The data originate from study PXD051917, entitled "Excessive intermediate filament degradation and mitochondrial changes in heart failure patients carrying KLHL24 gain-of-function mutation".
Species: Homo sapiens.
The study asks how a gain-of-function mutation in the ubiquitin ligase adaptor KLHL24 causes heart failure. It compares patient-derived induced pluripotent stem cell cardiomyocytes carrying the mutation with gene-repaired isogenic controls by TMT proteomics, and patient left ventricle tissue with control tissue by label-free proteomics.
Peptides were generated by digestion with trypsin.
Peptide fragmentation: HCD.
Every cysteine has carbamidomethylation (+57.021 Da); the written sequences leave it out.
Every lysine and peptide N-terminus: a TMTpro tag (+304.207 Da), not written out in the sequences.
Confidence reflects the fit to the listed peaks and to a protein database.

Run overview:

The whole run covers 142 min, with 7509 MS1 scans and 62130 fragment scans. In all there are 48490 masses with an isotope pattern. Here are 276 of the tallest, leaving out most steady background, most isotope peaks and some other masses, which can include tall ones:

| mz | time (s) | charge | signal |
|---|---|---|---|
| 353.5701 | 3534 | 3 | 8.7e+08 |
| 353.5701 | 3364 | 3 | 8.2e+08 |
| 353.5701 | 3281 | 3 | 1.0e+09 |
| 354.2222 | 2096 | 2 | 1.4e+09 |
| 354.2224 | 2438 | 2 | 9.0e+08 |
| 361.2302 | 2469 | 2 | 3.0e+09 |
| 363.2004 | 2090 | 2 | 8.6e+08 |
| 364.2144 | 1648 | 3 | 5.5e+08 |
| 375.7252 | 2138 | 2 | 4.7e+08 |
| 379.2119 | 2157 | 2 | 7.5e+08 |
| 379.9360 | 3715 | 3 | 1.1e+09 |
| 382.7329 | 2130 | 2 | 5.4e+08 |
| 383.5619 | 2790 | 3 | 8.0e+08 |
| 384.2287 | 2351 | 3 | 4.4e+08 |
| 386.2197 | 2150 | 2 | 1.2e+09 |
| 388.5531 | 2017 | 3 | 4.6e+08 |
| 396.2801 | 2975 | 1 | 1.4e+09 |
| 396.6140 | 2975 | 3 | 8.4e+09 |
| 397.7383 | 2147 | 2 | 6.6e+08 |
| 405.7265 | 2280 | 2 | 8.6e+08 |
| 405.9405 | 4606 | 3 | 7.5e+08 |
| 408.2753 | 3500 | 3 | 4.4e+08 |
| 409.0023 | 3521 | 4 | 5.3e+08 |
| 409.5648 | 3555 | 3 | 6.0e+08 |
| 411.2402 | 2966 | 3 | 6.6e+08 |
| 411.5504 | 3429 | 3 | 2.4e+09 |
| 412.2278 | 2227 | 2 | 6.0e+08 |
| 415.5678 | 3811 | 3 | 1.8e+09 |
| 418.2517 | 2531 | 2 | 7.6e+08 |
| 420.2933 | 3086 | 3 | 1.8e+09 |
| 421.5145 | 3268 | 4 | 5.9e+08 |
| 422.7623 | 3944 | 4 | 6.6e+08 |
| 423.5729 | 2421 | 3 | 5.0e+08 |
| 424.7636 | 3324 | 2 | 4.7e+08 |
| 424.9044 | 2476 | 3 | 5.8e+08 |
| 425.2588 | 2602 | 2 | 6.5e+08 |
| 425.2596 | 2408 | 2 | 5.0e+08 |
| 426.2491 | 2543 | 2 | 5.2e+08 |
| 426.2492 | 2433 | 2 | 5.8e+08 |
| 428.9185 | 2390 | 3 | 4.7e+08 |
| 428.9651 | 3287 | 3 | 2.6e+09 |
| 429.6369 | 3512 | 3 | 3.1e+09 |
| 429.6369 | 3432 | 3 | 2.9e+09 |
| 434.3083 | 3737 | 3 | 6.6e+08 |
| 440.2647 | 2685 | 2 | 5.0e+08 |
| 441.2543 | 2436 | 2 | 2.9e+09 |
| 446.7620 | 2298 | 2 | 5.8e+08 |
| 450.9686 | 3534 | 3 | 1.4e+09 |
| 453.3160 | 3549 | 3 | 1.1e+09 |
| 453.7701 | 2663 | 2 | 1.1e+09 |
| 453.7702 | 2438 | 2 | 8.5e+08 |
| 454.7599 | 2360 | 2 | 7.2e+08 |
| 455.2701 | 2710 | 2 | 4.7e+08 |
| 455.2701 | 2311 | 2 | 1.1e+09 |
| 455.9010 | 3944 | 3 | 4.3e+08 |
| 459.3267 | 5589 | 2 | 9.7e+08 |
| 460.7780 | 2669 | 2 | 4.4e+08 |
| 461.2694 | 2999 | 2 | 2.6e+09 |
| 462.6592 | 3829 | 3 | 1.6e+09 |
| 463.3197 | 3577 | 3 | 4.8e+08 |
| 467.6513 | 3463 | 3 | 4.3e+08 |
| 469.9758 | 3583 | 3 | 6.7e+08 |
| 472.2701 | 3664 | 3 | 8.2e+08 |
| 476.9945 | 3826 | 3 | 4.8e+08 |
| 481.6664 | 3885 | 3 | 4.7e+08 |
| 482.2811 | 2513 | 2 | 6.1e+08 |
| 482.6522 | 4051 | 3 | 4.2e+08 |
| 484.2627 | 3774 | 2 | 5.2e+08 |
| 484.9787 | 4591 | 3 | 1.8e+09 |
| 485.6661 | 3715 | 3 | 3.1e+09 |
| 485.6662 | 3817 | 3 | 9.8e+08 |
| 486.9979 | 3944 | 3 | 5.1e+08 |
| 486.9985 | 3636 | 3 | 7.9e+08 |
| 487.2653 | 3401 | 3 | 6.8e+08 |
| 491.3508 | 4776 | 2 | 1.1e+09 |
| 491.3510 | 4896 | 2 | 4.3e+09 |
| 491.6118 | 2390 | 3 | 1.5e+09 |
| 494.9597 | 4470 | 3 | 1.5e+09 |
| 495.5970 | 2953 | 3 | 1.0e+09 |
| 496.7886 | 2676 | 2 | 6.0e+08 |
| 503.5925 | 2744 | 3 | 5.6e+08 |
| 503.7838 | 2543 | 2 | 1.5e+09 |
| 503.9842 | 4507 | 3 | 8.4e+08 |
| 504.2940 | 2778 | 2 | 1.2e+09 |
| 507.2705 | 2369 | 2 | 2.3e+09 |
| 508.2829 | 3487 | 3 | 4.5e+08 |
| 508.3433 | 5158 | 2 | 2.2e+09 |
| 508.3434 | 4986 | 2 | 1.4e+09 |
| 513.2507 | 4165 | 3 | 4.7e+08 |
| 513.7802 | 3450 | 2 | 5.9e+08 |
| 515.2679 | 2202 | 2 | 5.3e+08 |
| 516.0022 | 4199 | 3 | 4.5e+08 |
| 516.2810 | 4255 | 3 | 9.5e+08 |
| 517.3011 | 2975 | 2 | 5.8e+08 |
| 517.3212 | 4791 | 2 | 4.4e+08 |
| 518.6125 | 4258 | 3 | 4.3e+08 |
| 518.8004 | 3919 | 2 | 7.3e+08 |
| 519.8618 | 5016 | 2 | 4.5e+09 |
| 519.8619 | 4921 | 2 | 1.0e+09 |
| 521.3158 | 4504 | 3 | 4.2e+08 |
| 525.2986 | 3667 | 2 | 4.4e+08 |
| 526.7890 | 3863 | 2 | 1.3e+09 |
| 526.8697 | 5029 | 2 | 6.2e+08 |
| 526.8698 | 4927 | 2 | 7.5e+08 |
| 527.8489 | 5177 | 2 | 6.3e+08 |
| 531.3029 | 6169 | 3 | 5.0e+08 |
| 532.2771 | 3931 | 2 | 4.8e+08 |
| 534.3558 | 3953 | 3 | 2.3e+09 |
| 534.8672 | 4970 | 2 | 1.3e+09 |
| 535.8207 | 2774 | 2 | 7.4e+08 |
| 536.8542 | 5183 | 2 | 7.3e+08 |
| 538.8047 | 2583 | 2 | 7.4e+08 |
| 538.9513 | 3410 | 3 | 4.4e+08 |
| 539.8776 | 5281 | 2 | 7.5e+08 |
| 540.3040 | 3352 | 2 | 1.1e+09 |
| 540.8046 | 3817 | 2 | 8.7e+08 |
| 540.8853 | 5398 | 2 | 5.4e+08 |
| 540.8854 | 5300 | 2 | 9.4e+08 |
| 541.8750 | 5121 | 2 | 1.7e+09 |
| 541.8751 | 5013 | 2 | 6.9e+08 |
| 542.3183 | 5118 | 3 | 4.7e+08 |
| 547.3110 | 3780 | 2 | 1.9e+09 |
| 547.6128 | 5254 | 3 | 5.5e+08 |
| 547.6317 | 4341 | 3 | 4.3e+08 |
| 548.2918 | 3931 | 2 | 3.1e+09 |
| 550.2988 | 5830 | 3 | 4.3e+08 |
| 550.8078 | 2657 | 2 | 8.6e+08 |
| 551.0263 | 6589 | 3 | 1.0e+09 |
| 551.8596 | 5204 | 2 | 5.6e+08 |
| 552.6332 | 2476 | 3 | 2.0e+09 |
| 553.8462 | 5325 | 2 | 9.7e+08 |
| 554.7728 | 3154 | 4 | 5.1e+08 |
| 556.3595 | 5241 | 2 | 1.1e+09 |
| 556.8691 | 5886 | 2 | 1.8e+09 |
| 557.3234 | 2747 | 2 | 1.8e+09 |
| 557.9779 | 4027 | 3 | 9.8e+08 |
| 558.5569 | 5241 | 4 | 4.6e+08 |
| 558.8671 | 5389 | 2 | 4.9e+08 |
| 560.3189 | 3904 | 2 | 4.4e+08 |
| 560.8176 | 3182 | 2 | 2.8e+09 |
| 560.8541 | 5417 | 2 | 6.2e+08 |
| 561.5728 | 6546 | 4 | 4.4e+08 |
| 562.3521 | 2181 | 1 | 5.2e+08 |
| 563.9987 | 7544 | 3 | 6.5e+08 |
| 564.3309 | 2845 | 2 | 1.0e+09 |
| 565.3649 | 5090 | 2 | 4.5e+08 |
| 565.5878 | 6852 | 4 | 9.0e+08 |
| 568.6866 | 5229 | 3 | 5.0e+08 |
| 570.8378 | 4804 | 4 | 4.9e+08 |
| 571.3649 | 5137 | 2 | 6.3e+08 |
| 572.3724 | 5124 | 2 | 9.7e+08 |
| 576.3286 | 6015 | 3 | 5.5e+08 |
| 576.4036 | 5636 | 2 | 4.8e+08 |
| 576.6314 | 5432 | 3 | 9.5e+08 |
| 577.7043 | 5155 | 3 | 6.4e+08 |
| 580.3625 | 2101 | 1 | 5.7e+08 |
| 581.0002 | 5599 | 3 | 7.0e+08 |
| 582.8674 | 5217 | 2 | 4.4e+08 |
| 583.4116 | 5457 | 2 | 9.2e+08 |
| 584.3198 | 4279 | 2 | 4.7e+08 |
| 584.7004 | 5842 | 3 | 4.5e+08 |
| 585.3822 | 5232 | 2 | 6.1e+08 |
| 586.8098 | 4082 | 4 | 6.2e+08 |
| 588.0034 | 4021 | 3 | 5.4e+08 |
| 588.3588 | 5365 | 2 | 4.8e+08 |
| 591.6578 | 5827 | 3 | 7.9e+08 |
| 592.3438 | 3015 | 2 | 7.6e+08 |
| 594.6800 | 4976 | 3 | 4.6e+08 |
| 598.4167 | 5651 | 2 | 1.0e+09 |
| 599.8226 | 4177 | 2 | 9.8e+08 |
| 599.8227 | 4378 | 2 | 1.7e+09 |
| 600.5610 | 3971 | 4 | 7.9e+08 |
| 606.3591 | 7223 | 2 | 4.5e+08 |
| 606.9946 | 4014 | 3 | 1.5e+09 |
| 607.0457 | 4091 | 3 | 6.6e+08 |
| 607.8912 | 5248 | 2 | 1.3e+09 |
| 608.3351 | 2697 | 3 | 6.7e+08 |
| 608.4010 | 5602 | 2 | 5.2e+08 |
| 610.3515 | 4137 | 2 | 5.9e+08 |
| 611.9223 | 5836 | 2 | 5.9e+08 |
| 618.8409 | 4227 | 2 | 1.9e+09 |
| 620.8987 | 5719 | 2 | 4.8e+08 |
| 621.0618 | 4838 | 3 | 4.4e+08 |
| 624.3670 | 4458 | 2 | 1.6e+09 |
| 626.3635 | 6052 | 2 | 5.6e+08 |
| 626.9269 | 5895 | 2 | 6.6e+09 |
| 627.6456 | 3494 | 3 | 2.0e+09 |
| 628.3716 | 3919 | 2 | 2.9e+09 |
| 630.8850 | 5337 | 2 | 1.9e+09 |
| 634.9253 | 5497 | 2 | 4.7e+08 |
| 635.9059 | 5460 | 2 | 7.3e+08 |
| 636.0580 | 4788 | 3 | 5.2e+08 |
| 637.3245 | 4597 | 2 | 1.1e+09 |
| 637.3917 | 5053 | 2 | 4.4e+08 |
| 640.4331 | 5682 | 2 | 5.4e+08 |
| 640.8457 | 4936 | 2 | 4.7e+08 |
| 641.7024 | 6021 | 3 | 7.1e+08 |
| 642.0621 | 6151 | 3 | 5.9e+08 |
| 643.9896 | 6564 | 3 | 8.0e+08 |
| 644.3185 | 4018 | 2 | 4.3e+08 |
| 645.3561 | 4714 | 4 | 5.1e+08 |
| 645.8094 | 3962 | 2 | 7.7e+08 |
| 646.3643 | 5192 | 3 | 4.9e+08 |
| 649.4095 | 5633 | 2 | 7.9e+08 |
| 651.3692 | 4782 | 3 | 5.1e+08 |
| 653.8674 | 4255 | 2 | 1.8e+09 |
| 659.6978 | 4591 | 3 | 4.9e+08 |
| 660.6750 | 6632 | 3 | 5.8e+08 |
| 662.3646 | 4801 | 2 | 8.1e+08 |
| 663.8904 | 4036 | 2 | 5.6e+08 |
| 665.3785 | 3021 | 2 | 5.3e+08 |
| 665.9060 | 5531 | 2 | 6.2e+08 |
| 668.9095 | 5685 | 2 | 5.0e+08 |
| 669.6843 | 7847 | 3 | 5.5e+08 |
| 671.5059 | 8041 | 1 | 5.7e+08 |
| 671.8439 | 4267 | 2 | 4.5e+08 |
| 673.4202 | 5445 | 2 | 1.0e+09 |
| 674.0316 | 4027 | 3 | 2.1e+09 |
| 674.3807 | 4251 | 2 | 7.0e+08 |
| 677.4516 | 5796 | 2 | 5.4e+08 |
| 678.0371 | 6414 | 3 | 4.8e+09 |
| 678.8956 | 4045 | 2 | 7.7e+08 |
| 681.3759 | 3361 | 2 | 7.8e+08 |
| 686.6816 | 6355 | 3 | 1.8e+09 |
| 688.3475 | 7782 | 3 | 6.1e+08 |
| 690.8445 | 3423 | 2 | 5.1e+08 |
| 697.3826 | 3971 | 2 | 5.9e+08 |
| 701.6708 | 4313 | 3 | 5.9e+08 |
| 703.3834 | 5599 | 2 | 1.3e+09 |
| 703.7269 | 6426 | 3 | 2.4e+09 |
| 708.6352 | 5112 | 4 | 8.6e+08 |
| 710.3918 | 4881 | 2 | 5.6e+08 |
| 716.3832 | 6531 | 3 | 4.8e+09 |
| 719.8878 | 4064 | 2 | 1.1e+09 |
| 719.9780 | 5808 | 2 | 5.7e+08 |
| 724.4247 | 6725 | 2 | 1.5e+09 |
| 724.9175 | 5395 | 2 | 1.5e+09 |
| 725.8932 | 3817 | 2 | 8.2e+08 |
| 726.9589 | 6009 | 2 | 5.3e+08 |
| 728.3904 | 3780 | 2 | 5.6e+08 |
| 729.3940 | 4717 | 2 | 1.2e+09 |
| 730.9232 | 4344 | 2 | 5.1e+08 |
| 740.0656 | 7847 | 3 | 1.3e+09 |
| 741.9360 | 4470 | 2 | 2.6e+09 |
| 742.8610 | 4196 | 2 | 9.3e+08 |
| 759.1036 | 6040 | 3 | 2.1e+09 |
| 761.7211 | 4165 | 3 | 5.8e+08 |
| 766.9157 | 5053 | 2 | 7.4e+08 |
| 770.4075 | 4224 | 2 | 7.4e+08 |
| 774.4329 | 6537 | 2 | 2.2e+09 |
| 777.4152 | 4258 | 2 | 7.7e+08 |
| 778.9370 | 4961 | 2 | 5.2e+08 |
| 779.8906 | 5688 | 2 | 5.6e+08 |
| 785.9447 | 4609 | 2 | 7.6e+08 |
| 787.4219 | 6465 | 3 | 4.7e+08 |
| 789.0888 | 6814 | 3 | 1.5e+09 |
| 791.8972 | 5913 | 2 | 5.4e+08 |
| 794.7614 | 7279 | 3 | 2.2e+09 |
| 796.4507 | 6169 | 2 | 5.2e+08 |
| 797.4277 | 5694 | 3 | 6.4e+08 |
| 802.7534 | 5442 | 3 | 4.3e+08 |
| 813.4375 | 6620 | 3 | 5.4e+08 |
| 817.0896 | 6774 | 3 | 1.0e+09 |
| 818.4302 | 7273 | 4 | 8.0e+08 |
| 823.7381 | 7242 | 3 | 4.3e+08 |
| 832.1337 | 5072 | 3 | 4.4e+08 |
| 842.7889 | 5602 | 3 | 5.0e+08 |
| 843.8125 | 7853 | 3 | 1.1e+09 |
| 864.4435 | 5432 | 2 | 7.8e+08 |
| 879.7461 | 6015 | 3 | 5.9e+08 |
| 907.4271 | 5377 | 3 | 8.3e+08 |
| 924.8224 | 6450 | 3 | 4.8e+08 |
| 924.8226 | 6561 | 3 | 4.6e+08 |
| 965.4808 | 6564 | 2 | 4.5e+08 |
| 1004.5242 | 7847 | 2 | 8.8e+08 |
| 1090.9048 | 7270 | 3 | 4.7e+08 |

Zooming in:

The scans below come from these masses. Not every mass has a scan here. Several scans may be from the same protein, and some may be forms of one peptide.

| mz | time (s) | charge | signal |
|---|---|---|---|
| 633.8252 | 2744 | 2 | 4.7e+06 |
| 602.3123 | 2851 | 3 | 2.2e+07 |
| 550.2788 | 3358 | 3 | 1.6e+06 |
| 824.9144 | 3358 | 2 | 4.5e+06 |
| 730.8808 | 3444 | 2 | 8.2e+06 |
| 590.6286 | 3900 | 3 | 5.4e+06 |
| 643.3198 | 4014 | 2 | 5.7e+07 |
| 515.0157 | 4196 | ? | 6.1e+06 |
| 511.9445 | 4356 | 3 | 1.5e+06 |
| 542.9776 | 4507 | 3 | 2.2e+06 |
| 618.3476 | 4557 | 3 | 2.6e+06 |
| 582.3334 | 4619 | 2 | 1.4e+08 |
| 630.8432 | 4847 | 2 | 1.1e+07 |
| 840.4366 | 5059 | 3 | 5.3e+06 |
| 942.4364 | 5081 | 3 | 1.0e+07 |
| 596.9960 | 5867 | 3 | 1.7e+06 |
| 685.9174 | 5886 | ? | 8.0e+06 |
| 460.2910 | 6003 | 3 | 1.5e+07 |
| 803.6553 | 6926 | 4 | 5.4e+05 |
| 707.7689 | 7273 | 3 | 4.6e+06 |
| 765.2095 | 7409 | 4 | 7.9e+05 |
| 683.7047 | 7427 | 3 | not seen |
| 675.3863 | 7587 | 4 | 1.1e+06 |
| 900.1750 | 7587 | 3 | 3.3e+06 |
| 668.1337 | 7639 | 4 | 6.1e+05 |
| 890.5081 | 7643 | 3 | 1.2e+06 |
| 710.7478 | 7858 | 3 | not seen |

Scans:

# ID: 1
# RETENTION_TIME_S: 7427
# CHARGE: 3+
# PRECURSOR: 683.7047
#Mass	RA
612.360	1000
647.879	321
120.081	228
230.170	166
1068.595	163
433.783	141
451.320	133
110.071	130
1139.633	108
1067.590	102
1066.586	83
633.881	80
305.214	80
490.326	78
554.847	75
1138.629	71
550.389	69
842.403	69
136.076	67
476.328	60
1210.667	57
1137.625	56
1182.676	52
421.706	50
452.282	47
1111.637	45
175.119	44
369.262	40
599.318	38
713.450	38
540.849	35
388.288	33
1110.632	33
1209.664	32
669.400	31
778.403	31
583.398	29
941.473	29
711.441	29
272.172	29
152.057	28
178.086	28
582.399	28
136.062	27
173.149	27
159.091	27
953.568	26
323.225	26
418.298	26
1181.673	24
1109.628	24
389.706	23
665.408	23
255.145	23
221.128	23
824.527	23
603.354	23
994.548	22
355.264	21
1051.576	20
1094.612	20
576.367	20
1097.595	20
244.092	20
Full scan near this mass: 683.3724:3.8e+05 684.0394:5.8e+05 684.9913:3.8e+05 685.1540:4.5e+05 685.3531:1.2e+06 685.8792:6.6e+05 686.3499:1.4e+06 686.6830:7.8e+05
Interpretation: FM[Oxidation]QDVFTFYVK
Est. probability: 0.99
Close rivals: none in contention
Source protein: Protocadherin-7 (PCDH7, O60245)
Matched peaks:
ion	m/z
imm. F	120.08
imm. Y	136.08
tag ion	305.21
y1	451.32
b1	452.28
y2	550.39
b2	599.32
y3	713.45
b4-CH4SO	778.40
b4	842.40
b5	941.47

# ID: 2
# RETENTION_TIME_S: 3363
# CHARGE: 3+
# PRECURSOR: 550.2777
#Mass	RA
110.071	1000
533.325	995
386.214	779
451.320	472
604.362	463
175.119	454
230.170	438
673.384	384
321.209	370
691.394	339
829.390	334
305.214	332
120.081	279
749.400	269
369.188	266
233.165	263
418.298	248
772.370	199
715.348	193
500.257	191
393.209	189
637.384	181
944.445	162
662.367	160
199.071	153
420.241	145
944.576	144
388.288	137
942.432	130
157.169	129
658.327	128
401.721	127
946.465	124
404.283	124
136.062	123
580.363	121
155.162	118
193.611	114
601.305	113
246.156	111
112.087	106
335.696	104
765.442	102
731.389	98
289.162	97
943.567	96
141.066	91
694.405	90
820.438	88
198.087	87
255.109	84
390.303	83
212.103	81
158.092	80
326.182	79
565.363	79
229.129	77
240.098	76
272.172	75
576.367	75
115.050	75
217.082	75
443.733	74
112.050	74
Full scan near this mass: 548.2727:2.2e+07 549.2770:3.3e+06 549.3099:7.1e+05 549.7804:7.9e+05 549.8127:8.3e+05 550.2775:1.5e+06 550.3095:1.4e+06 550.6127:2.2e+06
Interpretation: LDASEGGGGTNPGGR
Est. probability: 0.99
Close rivals: none in contention
Source protein: Protocadherin-7 (PCDH7, O60245)
Matched peaks:
ion	m/z
imm. R-NH3	112.09
int GG	115.05
y1-NH3	158.09
y1	175.12
y4^2	193.61
int SE-H2O	199.07
int NP	212.10
int SE	217.08
y3	289.16
tag ion	305.21
y4-NH3	369.19
y4	386.21
a1	390.30
b1	418.30
y5	500.26
b2	533.33
a3	576.37
y6	601.31
b3	604.36
y7	658.33
b4-H2O	673.38
b4	691.39
y8	715.35
y9	772.37
b5	820.44
y10	829.39
Likely co-fragmented peptide: DIESHAENK, charge 3, m/z 550.97; its peaks: y1 451.32, y2 565.36, b3 662.37, y3 694.41, b4 749.40, y4 765.44

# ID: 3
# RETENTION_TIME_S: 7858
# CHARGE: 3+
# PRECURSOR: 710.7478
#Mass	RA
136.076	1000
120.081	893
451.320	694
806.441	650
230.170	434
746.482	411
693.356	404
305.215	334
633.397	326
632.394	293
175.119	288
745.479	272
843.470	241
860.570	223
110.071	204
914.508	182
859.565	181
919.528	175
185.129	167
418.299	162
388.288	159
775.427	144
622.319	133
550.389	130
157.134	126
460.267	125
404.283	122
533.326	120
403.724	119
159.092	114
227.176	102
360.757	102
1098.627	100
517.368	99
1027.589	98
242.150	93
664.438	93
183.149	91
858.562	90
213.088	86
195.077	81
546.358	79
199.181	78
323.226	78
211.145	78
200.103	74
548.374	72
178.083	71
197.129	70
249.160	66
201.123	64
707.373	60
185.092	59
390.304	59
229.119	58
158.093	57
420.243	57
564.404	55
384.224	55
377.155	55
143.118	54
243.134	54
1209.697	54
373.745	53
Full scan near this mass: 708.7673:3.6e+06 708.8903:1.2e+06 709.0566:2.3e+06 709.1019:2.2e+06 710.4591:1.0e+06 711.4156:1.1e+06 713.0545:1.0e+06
Interpretation: MADAIILAIAGGQELLAR
Est. probability: 0.99
Close rivals: none in contention
Source protein: Protein transport protein Sec31A (SEC31A, O94979)
Matched peaks:
ion	m/z
y1-NH3	158.09
y1	175.12
int IAG	242.15
tag ion	305.22
b3	622.32
b4	693.36
b5	806.44
y8	843.47
y9	914.51
b6	919.53
y10	1027.59
y11	1098.63

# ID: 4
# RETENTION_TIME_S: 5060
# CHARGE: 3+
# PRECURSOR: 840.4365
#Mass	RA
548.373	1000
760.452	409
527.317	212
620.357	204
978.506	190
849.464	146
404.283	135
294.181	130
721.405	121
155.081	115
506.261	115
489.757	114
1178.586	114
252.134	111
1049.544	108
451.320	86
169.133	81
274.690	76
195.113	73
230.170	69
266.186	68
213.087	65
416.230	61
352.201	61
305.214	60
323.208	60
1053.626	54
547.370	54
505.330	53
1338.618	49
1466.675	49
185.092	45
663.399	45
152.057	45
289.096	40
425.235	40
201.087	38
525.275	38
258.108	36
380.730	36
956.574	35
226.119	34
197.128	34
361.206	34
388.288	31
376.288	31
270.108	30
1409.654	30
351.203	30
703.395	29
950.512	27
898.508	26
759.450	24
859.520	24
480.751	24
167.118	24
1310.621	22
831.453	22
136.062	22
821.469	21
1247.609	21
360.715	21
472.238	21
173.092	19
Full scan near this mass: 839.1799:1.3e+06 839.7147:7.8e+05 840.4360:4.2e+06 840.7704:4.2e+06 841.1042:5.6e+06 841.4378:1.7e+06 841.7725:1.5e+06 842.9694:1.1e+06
Interpretation: VTDTQEAECAGPPVPDPK
Est. probability: 0.99
Close rivals: none in contention
Source protein: Tetratricopeptide repeat protein 1 (TTC1, Q99614)
Matched peaks:
ion	m/z
int GP	155.08
int PP-CO	167.12
int PV-CO	169.13
int EA-CO	173.09
int PD-CO	185.09
int PP	195.11
int PV	197.13
int EA	201.09
int PD	213.09
int AGP	226.12
int GPP	252.13
int QE	258.11
y2^2	274.69
int CAG	289.10
int PPV	294.18
tag ion	305.21
int GPPV	351.20
a1	376.29
y4^2	380.73
b1	404.28
y1	451.32
b2	505.33
int PPVPD	506.26
y7^2	527.32
y2	548.37
b3	620.36
y3	663.40
b4-H2O	703.40
b4	721.41
y4	760.45
a5	821.47
b5-H2O	831.45
b5	849.46
y5	859.52
a6	950.51
y6	956.57
b6	978.51
b7	1049.54
y7	1053.63
b8	1178.59
a9	1310.62
b9	1338.62
b10	1409.65
b11	1466.68

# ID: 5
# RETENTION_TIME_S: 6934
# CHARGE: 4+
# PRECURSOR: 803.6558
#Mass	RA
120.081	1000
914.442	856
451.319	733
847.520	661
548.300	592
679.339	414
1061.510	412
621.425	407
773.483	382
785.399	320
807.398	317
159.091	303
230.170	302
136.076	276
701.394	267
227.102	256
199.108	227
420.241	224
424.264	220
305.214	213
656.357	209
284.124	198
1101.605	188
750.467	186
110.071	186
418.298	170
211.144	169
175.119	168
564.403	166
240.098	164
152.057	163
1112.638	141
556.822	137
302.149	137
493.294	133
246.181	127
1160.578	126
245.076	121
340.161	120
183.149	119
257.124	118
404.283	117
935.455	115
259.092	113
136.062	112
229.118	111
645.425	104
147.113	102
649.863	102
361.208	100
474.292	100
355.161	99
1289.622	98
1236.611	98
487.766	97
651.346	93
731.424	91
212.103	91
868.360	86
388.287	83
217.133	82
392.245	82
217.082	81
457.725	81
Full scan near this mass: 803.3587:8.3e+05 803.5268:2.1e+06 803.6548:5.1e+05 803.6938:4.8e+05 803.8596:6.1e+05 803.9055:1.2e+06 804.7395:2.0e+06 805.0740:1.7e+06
Interpretation: STYEEFVEGTGSLDEDTSLPEGLK
Est. probability: 0.99
Close rivals: none in contention
Source protein: Mitochondrial inner membrane m-AAA protease component AFG3L2 (AFG3L2, Q9Y4W6)
Matched peaks:
ion	m/z
imm. F	120.08
imm. Y	136.08
int LP-CO	183.15
int PE-CO	199.11
int LP	211.14
int DT	217.08
int PE	227.10
int VE	229.12
int DE	245.08
int EE	259.09
int PEG	284.12
tag ion	305.21
b1	392.25
y5^2	424.26
y1	451.32
b2	493.29
y2	564.40
y3	621.43
b3	656.36
y4	750.47
b4	785.40
y5	847.52
b5	914.44
b6	1061.51
b7	1160.58
b8	1289.62

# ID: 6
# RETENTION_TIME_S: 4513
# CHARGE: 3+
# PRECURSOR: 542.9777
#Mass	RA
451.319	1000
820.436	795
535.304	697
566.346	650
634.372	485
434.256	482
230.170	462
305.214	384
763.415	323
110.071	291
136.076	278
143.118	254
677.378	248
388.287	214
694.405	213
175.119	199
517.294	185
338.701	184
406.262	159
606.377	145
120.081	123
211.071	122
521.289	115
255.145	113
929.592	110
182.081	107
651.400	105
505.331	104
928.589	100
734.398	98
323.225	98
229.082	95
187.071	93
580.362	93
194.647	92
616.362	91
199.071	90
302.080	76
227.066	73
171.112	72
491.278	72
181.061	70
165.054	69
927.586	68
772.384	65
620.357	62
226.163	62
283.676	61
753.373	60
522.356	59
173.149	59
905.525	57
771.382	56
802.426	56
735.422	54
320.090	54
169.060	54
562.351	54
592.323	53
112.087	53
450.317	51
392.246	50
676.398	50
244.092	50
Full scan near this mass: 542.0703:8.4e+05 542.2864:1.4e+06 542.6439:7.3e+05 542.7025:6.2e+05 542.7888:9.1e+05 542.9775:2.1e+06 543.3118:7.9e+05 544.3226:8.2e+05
Interpretation: ETVEGLQDK
Est. probability: 0.99
Close rivals: none in contention
Source protein: CAP-Gly domain-containing linker protein 2 (CLIP2, Q9UDT6)
Matched peaks:
ion	m/z
int GL-CO	143.12
int EG-H2O	169.06
int GL	171.11
int EG	187.07
y1^2	226.16
int QD	244.09
y2^2	283.68
tag ion	305.21
y3-H2O^2	338.70
a1	406.26
b1	434.26
y1	451.32
b2-H2O	517.29
b2	535.30
y2	566.35
a3	606.38
b3-H2O	616.36
b3	634.37
y3-H2O	676.40
y3-NH3	677.38
y3	694.41
a4	735.42
b4	763.42
b5-H2O	802.43
b5	820.44

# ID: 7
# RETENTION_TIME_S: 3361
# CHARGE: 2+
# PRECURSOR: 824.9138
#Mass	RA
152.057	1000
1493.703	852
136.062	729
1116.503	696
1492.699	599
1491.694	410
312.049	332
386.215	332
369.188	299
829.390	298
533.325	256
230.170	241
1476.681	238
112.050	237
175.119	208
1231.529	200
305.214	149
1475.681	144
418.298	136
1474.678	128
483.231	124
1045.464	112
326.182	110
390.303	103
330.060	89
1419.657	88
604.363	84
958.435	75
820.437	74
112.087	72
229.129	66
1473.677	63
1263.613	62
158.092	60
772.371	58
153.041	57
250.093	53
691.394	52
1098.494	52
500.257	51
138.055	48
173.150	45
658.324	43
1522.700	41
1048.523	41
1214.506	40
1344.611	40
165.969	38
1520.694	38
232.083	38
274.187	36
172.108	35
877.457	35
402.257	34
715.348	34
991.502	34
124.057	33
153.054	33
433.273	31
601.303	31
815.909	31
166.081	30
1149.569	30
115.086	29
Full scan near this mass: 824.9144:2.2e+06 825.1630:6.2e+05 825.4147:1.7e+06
The same neutral mass as scan 2, in a different charge state and at about the same time. Shared peaks include that scan's y1, y4, y5, y6, y7, y8, y9 and y10.
Interpretation: LDASEGGGGTNPGGR
Est. probability: 0.99
Close rivals: none in contention
Source protein: Protocadherin-7 (PCDH7, O60245)
Matched peaks:
ion	m/z
imm. R-NH3	112.09
y1-NH3	158.09
y1	175.12
tag ion	305.21
y4-NH3	369.19
y4	386.22
a1	390.30
b1	418.30
y5-NH3	483.23
y5	500.26
b2	533.33
y6	601.30
b3	604.36
y7	658.32
b4	691.39
y8	715.35
y9	772.37
precursor-H2O^2	815.91
b5	820.44
y10	829.39
b6	877.46
y11	958.44
b8	991.50
y12	1045.46
b9	1048.52
y13-H2O	1098.49
y13	1116.50
b10	1149.57
y14-NH3	1214.51
y14	1231.53
b11	1263.61

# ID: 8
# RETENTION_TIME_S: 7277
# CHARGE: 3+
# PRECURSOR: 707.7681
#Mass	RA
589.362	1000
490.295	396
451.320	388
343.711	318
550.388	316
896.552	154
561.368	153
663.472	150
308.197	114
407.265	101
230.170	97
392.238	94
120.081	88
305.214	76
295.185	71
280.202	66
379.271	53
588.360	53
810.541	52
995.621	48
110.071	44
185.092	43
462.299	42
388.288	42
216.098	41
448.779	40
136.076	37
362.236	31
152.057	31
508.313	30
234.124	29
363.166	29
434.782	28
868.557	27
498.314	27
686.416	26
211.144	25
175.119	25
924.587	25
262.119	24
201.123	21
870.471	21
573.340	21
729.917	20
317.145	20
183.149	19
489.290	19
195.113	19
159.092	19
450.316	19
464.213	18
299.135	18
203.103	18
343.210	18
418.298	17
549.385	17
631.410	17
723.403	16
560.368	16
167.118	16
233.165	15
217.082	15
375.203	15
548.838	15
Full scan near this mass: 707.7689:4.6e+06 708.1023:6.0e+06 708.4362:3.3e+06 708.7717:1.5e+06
Interpretation: GQVPPLVTTNFLVK
Est. probability: 0.99
Close rivals: none in contention
Source protein: Protein transport protein Sec24C (SEC24C, P53992)
Matched peaks:
ion	m/z
imm. F	120.08
int PP-CO	167.12
int PL-CO	183.15
int TT-H2O	185.09
int PP	195.11
int VT	201.12
int TT	203.10
int PL	211.14
int TN	216.10
int NF-CO	234.12
int NF	262.12
int TTN-H2O	299.14
tag ion	305.21
int PPL	308.20
int TTN	317.15
b1	362.24
int TNF	363.17
int NFL	375.20
int VPPL	407.27
y1	451.32
a2	462.30
int TTNF	464.21
b2	490.30
int PPLVT	508.31
y2	550.39
a3	561.37
b3	589.36
y3	663.47
b4	686.42
y4	810.54
a6	868.56
b6	896.55
y5	924.59
b7	995.62

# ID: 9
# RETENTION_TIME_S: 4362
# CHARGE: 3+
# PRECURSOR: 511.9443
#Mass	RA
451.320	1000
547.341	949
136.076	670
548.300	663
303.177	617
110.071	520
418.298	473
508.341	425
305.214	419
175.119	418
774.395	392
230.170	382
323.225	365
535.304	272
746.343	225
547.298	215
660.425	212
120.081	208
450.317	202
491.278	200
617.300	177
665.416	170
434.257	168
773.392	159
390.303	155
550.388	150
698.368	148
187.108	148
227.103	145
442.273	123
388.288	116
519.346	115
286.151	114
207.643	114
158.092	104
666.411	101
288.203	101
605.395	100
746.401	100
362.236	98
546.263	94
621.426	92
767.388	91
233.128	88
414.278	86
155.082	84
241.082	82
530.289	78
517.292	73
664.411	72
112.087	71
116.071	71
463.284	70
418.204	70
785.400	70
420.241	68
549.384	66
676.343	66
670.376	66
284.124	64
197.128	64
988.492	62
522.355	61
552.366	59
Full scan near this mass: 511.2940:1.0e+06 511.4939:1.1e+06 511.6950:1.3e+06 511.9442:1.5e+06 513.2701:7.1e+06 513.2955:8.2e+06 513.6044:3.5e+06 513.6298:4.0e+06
Interpretation: LELQEAQDQR
Est. probability: 0.99
Close rivals: none in contention
Source protein: CAP-Gly domain-containing linker protein 2 (CLIP2, Q9UDT6)
Matched peaks:
ion	m/z
imm. R-NH3	112.09
y1-NH3	158.09
y1	175.12
y2-NH3	286.15
y2	303.18
tag ion	305.21
a1	390.30
y3	418.20
b1	418.30
a2	519.35
y4	546.26
b2	547.34
y5	617.30
b3	660.43
y6	746.34

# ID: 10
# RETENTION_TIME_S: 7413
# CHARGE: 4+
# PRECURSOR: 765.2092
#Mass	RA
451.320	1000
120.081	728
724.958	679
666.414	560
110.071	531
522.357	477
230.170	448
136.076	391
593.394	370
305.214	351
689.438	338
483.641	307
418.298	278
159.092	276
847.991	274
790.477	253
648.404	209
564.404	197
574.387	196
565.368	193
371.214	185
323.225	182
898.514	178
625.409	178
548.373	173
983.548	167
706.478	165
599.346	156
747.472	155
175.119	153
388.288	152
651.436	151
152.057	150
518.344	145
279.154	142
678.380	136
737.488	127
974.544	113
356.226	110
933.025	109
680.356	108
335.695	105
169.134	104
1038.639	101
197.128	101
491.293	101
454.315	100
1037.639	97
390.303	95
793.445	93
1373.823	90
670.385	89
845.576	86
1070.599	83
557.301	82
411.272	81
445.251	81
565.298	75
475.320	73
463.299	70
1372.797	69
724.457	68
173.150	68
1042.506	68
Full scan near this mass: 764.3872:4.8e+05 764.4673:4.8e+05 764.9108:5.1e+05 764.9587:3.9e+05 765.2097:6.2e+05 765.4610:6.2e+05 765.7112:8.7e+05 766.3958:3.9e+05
Interpretation: KAVQLTQAMDTSTVGVLLAAK
Est. probability: 0.99
Close rivals: none in contention
Source protein: Protein transport protein Sec31A (SEC31A, O94979)
Matched peaks:
ion	m/z
tag ion	305.21
y1	451.32
b3^2	454.32
b4^2	518.34
y2	522.36
y3	593.39
b6^2	625.41
b7^2	689.44
y4	706.48
b8^2	724.96
b9^2	790.48
b10^2	847.99
b11^2	898.51
b12-H2O^2	933.03
b13-H2O^2	983.55
b15^2	1070.60

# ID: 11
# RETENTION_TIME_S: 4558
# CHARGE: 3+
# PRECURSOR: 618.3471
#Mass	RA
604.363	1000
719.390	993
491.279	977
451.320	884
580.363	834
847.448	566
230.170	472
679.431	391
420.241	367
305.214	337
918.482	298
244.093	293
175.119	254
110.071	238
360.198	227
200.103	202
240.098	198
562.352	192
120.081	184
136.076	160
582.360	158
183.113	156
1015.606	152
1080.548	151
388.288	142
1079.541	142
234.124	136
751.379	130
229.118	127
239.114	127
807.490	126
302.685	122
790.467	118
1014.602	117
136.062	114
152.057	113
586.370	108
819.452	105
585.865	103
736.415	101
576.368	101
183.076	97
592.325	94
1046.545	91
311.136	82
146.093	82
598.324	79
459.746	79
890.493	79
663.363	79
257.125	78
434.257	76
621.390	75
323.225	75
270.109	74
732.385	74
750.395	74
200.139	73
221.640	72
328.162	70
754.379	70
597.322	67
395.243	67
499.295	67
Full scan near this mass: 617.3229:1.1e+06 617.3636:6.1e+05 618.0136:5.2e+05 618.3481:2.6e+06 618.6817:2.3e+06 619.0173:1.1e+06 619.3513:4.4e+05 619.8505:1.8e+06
Interpretation: DALDQAQQVEK
Est. probability: 0.99
Close rivals: none in contention
Source protein: CAP-Gly domain-containing linker protein 2 (CLIP2, Q9UDT6)
Matched peaks:
ion	m/z
int QA	200.10
int LD	229.12
int DQ	244.09
int QQ	257.13
tag ion	305.21
int QAQ	328.16
y4-H2O^2	395.24
b1	420.24
y1	451.32
b2	491.28
y2-H2O	562.35
a3	576.37
y2	580.36
b3	604.36
y3	679.43
b4	719.39
y4-NH3	790.47
y4	807.49
a5	819.45
b5	847.45
a6	890.49
b6	918.48
b7	1046.55

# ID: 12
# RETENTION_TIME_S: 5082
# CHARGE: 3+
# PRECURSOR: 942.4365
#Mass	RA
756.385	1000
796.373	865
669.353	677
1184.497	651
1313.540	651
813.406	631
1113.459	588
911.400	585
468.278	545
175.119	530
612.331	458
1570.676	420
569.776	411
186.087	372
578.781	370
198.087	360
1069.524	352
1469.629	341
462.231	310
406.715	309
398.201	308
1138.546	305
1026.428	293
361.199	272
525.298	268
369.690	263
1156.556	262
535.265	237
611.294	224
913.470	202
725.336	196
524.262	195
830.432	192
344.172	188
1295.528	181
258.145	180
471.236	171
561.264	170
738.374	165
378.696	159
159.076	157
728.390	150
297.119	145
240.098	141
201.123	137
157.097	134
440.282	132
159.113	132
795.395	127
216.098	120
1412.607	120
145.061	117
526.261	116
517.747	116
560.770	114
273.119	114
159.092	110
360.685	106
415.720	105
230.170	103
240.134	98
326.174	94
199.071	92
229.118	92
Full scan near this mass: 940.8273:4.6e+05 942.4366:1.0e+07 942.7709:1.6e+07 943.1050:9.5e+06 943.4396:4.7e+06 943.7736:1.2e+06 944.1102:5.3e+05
Interpretation: YGSGSGQQSVTGVEASDDANSYWR
Est. probability: 0.99
Close rivals: none in contention
Source protein: Stromal cell-derived factor 2-like protein 1 (SDF2L1, Q9HCN8)
Matched peaks:
ion	m/z
int GS	145.06
int GV	157.10
int TG	159.08
imm. W	159.09
y1	175.12
int GQ	186.09
int QS-H2O	198.09
int VT	201.12
int QS	216.10
int VE	229.12
int VTG-H2O	240.13
int VTG	258.15
int SGQ	273.12
y2-NH3	344.17
y2	361.20
a1	440.28
b1	468.28
y3	524.26
b2	525.30
y4	611.29
b3	612.33
b4	669.35
y5	725.34
a5	728.39
b5-H2O	738.37
b5	756.39
b6-H2O	795.40
y6	796.37
b6	813.41
y7	911.40
y8	1026.43
b8	1069.52
y9	1113.46
b9-H2O	1138.55
b9	1156.56
y10	1184.50
y11-H2O	1295.53
y11	1313.54
y12	1412.61
y13	1469.63
y14	1570.68

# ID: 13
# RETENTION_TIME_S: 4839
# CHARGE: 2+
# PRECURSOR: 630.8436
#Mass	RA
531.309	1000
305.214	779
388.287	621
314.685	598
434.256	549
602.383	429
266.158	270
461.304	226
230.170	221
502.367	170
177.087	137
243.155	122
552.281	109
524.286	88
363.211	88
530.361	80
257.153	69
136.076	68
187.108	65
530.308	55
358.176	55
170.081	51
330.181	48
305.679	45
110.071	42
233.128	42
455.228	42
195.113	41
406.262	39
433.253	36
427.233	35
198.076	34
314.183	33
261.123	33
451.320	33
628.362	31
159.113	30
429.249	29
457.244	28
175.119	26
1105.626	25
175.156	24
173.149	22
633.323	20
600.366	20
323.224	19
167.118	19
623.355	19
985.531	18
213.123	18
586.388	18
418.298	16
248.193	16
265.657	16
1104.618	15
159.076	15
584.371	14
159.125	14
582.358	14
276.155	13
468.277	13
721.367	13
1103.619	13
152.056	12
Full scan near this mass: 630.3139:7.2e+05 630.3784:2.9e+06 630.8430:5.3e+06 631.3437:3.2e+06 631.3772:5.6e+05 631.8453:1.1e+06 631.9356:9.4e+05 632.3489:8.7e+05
Interpretation: EPPPPYVSA
Est. probability: 0.98
Close rivals: none in contention
Source protein: Lysosomal-associated transmembrane protein 4B (LAPTM4B, Q86VI4)
Matched peaks:
ion	m/z
imm. Y	136.08
y2-H2O	159.08
y2	177.09
y3	276.16
tag ion	305.21
int PPY	358.18
a1	406.26
b1	434.26
int PPPY	455.23
int PPYV	457.24
b2	531.31
int PPPPY	552.28
a3	600.37
b3	628.36
y6	633.32
b6	985.53

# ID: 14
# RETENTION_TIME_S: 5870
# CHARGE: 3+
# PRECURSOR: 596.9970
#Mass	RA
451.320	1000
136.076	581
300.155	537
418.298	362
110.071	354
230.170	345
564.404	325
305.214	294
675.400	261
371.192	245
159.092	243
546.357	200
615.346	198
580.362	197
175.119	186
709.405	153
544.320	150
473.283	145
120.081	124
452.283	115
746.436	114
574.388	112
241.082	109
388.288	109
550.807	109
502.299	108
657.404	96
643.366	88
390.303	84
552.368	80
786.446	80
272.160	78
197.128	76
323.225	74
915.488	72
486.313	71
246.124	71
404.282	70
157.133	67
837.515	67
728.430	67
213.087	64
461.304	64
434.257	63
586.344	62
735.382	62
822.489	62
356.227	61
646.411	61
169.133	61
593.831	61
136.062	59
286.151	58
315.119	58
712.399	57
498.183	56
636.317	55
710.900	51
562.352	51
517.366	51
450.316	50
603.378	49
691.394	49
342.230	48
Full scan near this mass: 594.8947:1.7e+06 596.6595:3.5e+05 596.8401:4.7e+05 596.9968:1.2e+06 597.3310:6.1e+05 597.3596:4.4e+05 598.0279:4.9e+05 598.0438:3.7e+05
Interpretation: LQEAQEELAGLQR
Est. probability: 0.99
Close rivals: none in contention
Source protein: CAP-Gly domain-containing linker protein 2 (CLIP2, Q9UDT6)
Matched peaks:
ion	m/z
y1	175.12
y2-NH3	286.15
tag ion	305.21
int ELAG	371.19
a1	390.30
b1	418.30
y4	473.28
y5	544.32
b2	546.36
y6	657.40
b3	675.40
b4-H2O	728.43
b4	746.44
y7	786.45
y8	915.49

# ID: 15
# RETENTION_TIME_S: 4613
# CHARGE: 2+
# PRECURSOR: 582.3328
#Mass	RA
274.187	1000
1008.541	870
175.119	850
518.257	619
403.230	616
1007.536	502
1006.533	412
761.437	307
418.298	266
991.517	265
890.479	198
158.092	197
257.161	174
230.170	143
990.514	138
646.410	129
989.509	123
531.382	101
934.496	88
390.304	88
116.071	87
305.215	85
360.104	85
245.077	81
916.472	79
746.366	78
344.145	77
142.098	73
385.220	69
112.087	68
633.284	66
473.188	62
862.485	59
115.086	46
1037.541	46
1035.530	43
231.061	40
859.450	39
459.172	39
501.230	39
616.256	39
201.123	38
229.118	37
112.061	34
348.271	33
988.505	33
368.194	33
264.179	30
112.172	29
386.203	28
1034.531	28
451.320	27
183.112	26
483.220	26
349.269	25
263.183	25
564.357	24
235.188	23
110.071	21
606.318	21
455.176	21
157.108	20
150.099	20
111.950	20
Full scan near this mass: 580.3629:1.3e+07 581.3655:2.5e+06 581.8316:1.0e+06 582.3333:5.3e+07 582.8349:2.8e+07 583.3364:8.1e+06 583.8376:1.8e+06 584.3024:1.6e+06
Interpretation: LIDDEVR
Est. probability: 0.99
Close rivals: none in contention
Source protein: Mitochondrial inner membrane m-AAA protease component AFG3L2 (AFG3L2, Q9Y4W6)
Matched peaks:
ion	m/z
imm. R-NH3	112.09
y1-H2O	157.11
y1-NH3	158.09
y1	175.12
int ID-CO	201.12
int ID	229.12
int DD	231.06
int DE	245.08
y2-NH3	257.16
y2	274.19
tag ion	305.22
int IDD	344.15
int DDE	360.10
y3-H2O	385.22
y3-NH3	386.20
a1	390.30
y3	403.23
b1	418.30
int DDEV	459.17
int IDDE	473.19
y4-NH3	501.23
y4	518.26
b2	531.38
y5-NH3	616.26
y5	633.28
b3	646.41
y6	746.37
b4	761.44
a5	862.49
b5	890.48

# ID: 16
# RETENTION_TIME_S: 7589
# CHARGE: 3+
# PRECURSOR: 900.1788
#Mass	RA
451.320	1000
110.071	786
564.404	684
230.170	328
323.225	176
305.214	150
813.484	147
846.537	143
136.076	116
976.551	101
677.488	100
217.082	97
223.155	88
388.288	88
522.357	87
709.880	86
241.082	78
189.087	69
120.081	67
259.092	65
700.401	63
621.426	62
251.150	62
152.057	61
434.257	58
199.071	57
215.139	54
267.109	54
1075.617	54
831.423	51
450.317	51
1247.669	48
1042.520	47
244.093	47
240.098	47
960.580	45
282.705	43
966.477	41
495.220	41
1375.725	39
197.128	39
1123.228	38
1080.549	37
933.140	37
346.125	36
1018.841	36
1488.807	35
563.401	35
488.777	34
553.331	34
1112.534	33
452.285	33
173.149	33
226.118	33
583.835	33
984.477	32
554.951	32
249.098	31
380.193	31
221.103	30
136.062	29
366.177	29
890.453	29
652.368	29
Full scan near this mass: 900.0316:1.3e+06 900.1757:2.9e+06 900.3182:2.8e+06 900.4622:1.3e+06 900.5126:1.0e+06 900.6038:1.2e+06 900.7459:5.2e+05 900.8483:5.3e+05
Interpretation: FTFLYVGDQLHLNPQVAK
Est. probability: 0.99
Close rivals: none in contention
Source protein: Histone-lysine N-methyltransferase NSD2 (NSD2, O96028)
Matched peaks:
ion	m/z
imm. H	110.07
imm. F	120.08
imm. Y	136.08
int LH-CO	223.16
int PQ	226.12
int DQ	244.09
int LH	251.15
tag ion	305.21
y1	451.32
b1	452.29
y2	522.36
b2	553.33
y3	621.43
b3	700.40
b4	813.48
y5	846.54
y6	960.58
b5	976.55
b6	1075.62
b8	1247.67
b9	1375.73
b10	1488.81

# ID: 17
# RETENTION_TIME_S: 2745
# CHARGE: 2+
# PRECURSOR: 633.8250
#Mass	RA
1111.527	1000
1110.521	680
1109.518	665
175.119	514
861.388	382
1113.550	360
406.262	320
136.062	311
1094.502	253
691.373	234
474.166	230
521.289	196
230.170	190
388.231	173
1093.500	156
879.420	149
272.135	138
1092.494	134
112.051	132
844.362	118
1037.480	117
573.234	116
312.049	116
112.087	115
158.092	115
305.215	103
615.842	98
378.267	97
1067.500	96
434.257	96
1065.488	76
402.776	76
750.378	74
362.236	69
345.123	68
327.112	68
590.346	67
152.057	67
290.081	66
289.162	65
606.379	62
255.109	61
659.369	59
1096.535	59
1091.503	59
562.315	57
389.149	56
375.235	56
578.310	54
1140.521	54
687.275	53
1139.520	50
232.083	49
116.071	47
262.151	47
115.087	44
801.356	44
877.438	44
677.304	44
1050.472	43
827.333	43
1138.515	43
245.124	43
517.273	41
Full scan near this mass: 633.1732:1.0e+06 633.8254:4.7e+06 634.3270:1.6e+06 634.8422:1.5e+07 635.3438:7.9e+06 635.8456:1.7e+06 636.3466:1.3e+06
Interpretation: TPSCEVNR
Est. probability: 0.99
Close rivals: none in contention
Source protein: Histone-lysine N-methyltransferase NSD2 (NSD2, O96028)
Matched peaks:
ion	m/z
imm. R-NH3	112.09
y1-NH3	158.09
y1	175.12
y2-NH3	272.14
y2	289.16
tag ion	305.22
int PSC-H2O	327.11
int PSC	345.12
a1	378.27
y3	388.23
int CEV	389.15
b1	406.26
int PSCE	474.17
y4	517.27
int PSCEV	573.23
b3	590.35
y5	677.30
int PSCEVN	687.28
b4	750.38
y7-NH3	844.36
y7	861.39
b5	879.42

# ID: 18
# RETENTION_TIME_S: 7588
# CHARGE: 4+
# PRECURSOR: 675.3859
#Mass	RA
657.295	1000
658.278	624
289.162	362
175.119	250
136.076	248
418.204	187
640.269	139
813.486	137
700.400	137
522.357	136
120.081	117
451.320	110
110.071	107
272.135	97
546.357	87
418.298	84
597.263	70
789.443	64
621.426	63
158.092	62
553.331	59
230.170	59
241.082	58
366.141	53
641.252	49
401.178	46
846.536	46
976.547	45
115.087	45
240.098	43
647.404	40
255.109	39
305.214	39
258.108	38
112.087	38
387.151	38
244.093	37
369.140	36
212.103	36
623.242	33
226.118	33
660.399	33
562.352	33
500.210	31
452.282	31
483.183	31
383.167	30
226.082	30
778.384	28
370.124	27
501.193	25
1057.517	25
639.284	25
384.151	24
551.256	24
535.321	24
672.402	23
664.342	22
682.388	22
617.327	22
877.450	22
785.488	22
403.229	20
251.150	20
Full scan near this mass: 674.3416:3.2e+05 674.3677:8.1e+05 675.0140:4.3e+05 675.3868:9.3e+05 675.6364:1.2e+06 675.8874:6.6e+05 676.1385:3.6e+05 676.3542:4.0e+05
The same neutral mass as scan 16, in a different charge state and at about the same time. Recurring here: that scan's b2, b3, b4, b5, y1, y2, y3 and y5.
Interpretation: FTFLYVGDQLHLNPQVAK
Est. probability: 0.99
Close rivals: none in contention
Source protein: Histone-lysine N-methyltransferase NSD2 (NSD2, O96028)
Matched peaks:
ion	m/z
imm. H	110.07
imm. F	120.08
imm. Y	136.08
tag ion	305.21
y1	451.32
b1	452.28
y2	522.36
b2-H2O	535.32
b2	553.33
y3	621.43
a3	672.40
b3-H2O	682.39
b3	700.40
a4	785.49
b4	813.49
y5	846.54
b5	976.55

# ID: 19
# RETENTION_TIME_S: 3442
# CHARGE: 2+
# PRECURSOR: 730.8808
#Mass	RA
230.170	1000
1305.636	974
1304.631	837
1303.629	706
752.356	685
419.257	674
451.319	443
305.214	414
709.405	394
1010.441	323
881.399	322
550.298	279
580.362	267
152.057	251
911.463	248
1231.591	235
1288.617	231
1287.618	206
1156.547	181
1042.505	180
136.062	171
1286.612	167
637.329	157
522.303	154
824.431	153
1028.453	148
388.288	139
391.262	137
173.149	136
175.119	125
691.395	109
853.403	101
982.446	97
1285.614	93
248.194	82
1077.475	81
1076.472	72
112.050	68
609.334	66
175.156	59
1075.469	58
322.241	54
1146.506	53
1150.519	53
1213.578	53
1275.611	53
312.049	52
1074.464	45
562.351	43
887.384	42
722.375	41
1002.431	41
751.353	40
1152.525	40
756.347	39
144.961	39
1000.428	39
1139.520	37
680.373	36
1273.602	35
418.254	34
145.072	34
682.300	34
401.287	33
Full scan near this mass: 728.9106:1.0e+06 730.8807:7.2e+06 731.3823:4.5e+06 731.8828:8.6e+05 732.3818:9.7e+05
Interpretation: NMSDEEK
Est. probability: 0.99
Close rivals: none in contention
Source protein: Tetratricopeptide repeat protein 1 (TTC1, Q99614)
Matched peaks:
ion	m/z
tag ion	305.21
a1	391.26
b1	419.26
y1	451.32
a2	522.30
b2	550.30
y2-H2O	562.35
y2	580.36
a3	609.33
b3	637.33
y3-H2O	691.40
y3	709.41
b4	752.36
y4	824.43
a5	853.40
b5	881.40
y5	911.46
a6	982.45
b6	1010.44
y6	1042.51

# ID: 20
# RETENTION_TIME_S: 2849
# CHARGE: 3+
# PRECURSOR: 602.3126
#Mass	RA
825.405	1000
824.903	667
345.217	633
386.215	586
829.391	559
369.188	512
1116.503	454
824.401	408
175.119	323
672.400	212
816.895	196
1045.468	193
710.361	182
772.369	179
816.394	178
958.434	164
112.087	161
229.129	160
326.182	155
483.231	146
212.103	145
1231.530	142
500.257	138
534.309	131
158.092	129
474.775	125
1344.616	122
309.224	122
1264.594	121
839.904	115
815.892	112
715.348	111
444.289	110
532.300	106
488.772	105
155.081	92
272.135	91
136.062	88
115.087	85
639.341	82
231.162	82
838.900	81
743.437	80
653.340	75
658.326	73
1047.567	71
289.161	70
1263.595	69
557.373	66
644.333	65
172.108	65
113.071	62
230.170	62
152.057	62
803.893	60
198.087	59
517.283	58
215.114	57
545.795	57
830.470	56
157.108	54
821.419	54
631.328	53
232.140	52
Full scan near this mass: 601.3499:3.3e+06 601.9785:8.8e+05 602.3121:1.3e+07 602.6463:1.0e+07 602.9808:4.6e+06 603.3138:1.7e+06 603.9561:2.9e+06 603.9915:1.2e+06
Against scan 7, this peptide measures about 156.10 Da heavier. Shared peaks include scan 7's y7, y8, y9, y10, y11, y12, y13 and y14.
Interpretation: RLDASEGGGGTNPGGR
Est. probability: 0.99
Close rivals: none in contention
Source protein: Protocadherin-7 (PCDH7, O60245)
Matched peaks:
ion	m/z
imm. R-NH3	112.09
int PG	155.08
y1-H2O	157.11
y1-NH3	158.09
y1	175.12
int NP	212.10
y2-NH3	215.11
b1^2	231.16
y2	232.14
y3-NH3	272.14
y3	289.16
b3^2	345.22
y4-NH3	369.19
y4	386.22
y5-NH3	483.23
b6^2	488.77
y5	500.26
b7^2	517.28
b8^2	545.80
b2-NH3	557.37
b11-H2O^2	644.33
b11^2	653.34
y7	658.33
b3-NH3	672.40
b12^2	710.36
y8	715.35
b4-NH3	743.44
y9	772.37
y10	829.39
b5-NH3	830.47
y11	958.43
y12	1045.47
y13	1116.50
y14	1231.53
y15	1344.62

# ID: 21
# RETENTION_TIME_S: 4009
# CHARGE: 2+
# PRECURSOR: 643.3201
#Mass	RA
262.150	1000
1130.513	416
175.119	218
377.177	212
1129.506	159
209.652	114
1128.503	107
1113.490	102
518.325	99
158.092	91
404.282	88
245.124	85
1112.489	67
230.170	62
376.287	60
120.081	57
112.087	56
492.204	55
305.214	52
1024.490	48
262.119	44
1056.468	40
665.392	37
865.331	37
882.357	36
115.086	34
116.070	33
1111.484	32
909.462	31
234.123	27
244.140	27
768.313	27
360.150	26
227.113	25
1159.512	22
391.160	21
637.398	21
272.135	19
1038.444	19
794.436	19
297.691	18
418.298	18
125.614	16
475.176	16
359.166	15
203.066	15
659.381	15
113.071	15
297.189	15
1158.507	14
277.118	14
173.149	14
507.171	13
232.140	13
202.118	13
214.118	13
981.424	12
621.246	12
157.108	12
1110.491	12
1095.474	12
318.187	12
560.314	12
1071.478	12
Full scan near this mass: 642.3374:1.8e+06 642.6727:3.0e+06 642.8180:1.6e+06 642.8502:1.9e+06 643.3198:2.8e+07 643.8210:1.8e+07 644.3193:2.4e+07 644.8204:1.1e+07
Interpretation: VNFEDDSR
Est. probability: 0.99
Close rivals: none in contention
Source protein: Protein transport protein Sec31A (SEC31A, O94979)
Matched peaks:
ion	m/z
imm. R-NH3	112.09
imm. F	120.08
y1-H2O	157.11
y1-NH3	158.09
y1	175.12
int DS	203.07
int NF-CO	234.12
y2-H2O	244.14
y2-NH3	245.12
int NF	262.12
y2	262.15
int FE	277.12
tag ion	305.21
y3-H2O	359.17
y3-NH3	360.15
a1	376.29
y3	377.18
int NFE	391.16
b1	404.28
y4-NH3	475.18
y4	492.20
int FEDD	507.17
b2	518.33
y5	621.25
a3	637.40
b3	665.39
y6	768.31
b4	794.44
y7-NH3	865.33
y7	882.36
b5	909.46
b6	1024.49

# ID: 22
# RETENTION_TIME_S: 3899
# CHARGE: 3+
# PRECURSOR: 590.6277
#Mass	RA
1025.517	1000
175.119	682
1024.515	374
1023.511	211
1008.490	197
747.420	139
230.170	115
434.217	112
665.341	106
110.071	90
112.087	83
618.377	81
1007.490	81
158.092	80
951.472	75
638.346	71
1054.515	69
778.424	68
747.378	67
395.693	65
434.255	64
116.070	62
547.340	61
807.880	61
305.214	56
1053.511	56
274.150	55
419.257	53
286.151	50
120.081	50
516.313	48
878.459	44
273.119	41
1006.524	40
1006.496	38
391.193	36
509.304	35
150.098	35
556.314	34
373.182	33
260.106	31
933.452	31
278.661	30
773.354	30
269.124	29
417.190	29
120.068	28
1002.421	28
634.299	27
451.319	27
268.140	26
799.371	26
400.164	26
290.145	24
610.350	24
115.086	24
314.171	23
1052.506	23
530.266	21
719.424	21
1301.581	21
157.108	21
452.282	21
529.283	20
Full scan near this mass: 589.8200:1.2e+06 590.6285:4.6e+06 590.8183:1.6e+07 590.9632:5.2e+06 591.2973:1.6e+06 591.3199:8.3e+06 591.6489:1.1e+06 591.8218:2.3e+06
Interpretation: FGEINDQDRTDR
Est. probability: 0.99
Close rivals: none in contention
Source protein: Protein arginine N-methyltransferase 7 (PRMT7, Q9NVM4)
Matched peaks:
ion	m/z
imm. R-NH3	112.09
imm. F	120.08
y1-H2O	157.11
y1-NH3	158.09
y1	175.12
y2-NH3	273.12
y4^2	274.15
y2	290.15
tag ion	305.21
y3-H2O	373.18
y3	391.19
y6^2	395.69
b1	452.28
b2	509.30
y4-H2O	529.28
y4-NH3	530.27
a3	610.35
b3	638.35
y6-NH3	773.35
y8-NH3	1002.42
y11-NH3	1301.58
Likely co-fragmented peptide: ELAEMQR, charge 2, m/z 590.82; its peaks: y3 434.22, b2 547.34, b3 618.38, y5 634.30, y6 747.38, b4 747.42, b5 878.46, b6 1006.52

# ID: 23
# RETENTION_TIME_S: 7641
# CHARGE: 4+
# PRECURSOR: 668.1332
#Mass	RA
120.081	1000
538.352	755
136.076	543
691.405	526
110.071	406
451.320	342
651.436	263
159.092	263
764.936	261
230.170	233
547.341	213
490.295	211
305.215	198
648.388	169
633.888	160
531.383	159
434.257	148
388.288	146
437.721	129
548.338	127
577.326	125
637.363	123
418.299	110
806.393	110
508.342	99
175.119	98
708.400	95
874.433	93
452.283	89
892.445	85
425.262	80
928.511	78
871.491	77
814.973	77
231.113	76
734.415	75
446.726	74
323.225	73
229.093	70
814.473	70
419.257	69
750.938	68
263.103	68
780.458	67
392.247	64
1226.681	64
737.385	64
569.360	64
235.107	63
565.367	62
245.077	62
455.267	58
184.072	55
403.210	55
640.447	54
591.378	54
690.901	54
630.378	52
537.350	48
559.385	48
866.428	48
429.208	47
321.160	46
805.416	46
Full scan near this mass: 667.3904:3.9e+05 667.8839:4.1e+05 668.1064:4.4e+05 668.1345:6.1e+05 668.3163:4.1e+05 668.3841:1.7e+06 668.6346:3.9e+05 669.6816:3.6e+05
Interpretation: EITWKDFVNNYLSK
Est. probability: 0.99
Close rivals: none in contention
Source protein: Mitochondrial inner membrane m-AAA protease component AFG3L2 (AFG3L2, Q9Y4W6)
Matched peaks:
ion	m/z
imm. F	120.08
imm. Y	136.08
imm. W	159.09
int NN	229.09
int DF-CO	235.11
int DF	263.10
tag ion	305.22
b1	434.26
y1	451.32
y2	538.35
b2	547.34
int KD	548.34
b3-H2O	630.38
b5^2	633.89
b3	648.39
y3	651.44
b6^2	691.41
y12^3	708.40
int WKD	734.42
b7^2	764.94
b8^2	814.47
b8^2+i	814.97
b9^2	871.49
b10^2	928.51

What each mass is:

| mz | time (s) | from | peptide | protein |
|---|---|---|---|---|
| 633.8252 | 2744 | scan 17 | TPSCEVNR | NSD2 |
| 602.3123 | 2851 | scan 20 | RLDASEGGGGTNPGGR | PCDH7 |
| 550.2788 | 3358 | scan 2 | LDASEGGGGTNPGGR | PCDH7 |
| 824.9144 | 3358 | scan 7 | LDASEGGGGTNPGGR | PCDH7 |
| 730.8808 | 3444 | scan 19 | NMSDEEK | TTC1 |
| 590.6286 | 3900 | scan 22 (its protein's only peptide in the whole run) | FGEINDQDRTDR | PRMT7 (rests on one peptide) |
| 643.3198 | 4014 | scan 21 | VNFEDDSR | SEC31A |
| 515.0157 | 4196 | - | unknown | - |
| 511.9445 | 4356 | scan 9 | LELQEAQDQR | CLIP2 |
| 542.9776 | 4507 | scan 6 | ETVEGLQDK | CLIP2 |
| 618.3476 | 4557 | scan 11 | DALDQAQQVEK | CLIP2 |
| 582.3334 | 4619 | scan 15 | LIDDEVR | AFG3L2 |
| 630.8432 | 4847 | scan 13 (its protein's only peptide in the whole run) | EPPPPYVSA | LAPTM4B (rests on one peptide) |
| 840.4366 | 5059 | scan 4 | VTDTQEAECAGPPVPDPK | TTC1 |
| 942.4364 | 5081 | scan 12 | YGSGSGQQSVTGVEASDDANSYWR | SDF2L1 |
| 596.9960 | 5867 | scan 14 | LQEAQEELAGLQR | CLIP2 |
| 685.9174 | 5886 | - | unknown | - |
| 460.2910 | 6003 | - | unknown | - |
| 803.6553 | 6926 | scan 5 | STYEEFVEGTGSLDEDTSLPEGLK | AFG3L2 |
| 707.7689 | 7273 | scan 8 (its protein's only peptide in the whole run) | GQVPPLVTTNFLVK | SEC24C (rests on one peptide) |
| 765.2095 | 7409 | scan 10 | KAVQLTQAMDTSTVGVLLAAK | SEC31A |
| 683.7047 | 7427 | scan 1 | FM[Oxidation]QDVFTFYVK | PCDH7 |
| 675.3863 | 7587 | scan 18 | FTFLYVGDQLHLNPQVAK | NSD2 |
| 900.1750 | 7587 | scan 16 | FTFLYVGDQLHLNPQVAK | NSD2 |
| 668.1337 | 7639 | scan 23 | EITWKDFVNNYLSK | AFG3L2 |
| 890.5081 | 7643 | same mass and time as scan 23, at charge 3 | EITWKDFVNNYLSK | AFG3L2 |
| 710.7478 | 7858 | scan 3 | MADAIILAIAGGQELLAR | SEC31A |

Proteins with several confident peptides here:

- Scans 1, 2, 7 and 20: 3 peptides of Protocadherin-7 (PCDH7, O60245). These scans cover residues 225-240 and 639-649 of its 1069 residues.
- Scans 3, 10 and 21: 3 peptides of Protein transport protein Sec31A (SEC31A, O94979). These scans cover residues 479-486, 595-612 and 729-749 of its 1220 residues.
- Scans 4 and 19: 2 peptides of Tetratricopeptide repeat protein 1 (TTC1, Q99614). These scans cover residues 20-37 and 103-109 of its 292 residues.
- Scans 5, 15 and 23: 3 peptides of Mitochondrial inner membrane m-AAA protease component AFG3L2 (AFG3L2, Q9Y4W6). These scans cover residues 169-182, 696-702 and 754-777 of its 797 residues.
- Scans 6, 9, 11 and 14: 4 peptides of CAP-Gly domain-containing linker protein 2 (CLIP2, Q9UDT6). These scans cover residues 689-701, 716-725, 823-831 and 999-1009 of its 1046 residues.
- Scans 16, 17 and 18: 2 peptides of Histone-lysine N-methyltransferase NSD2 (NSD2, O96028). These scans cover residues 35-42 and 344-361 of its 1365 residues.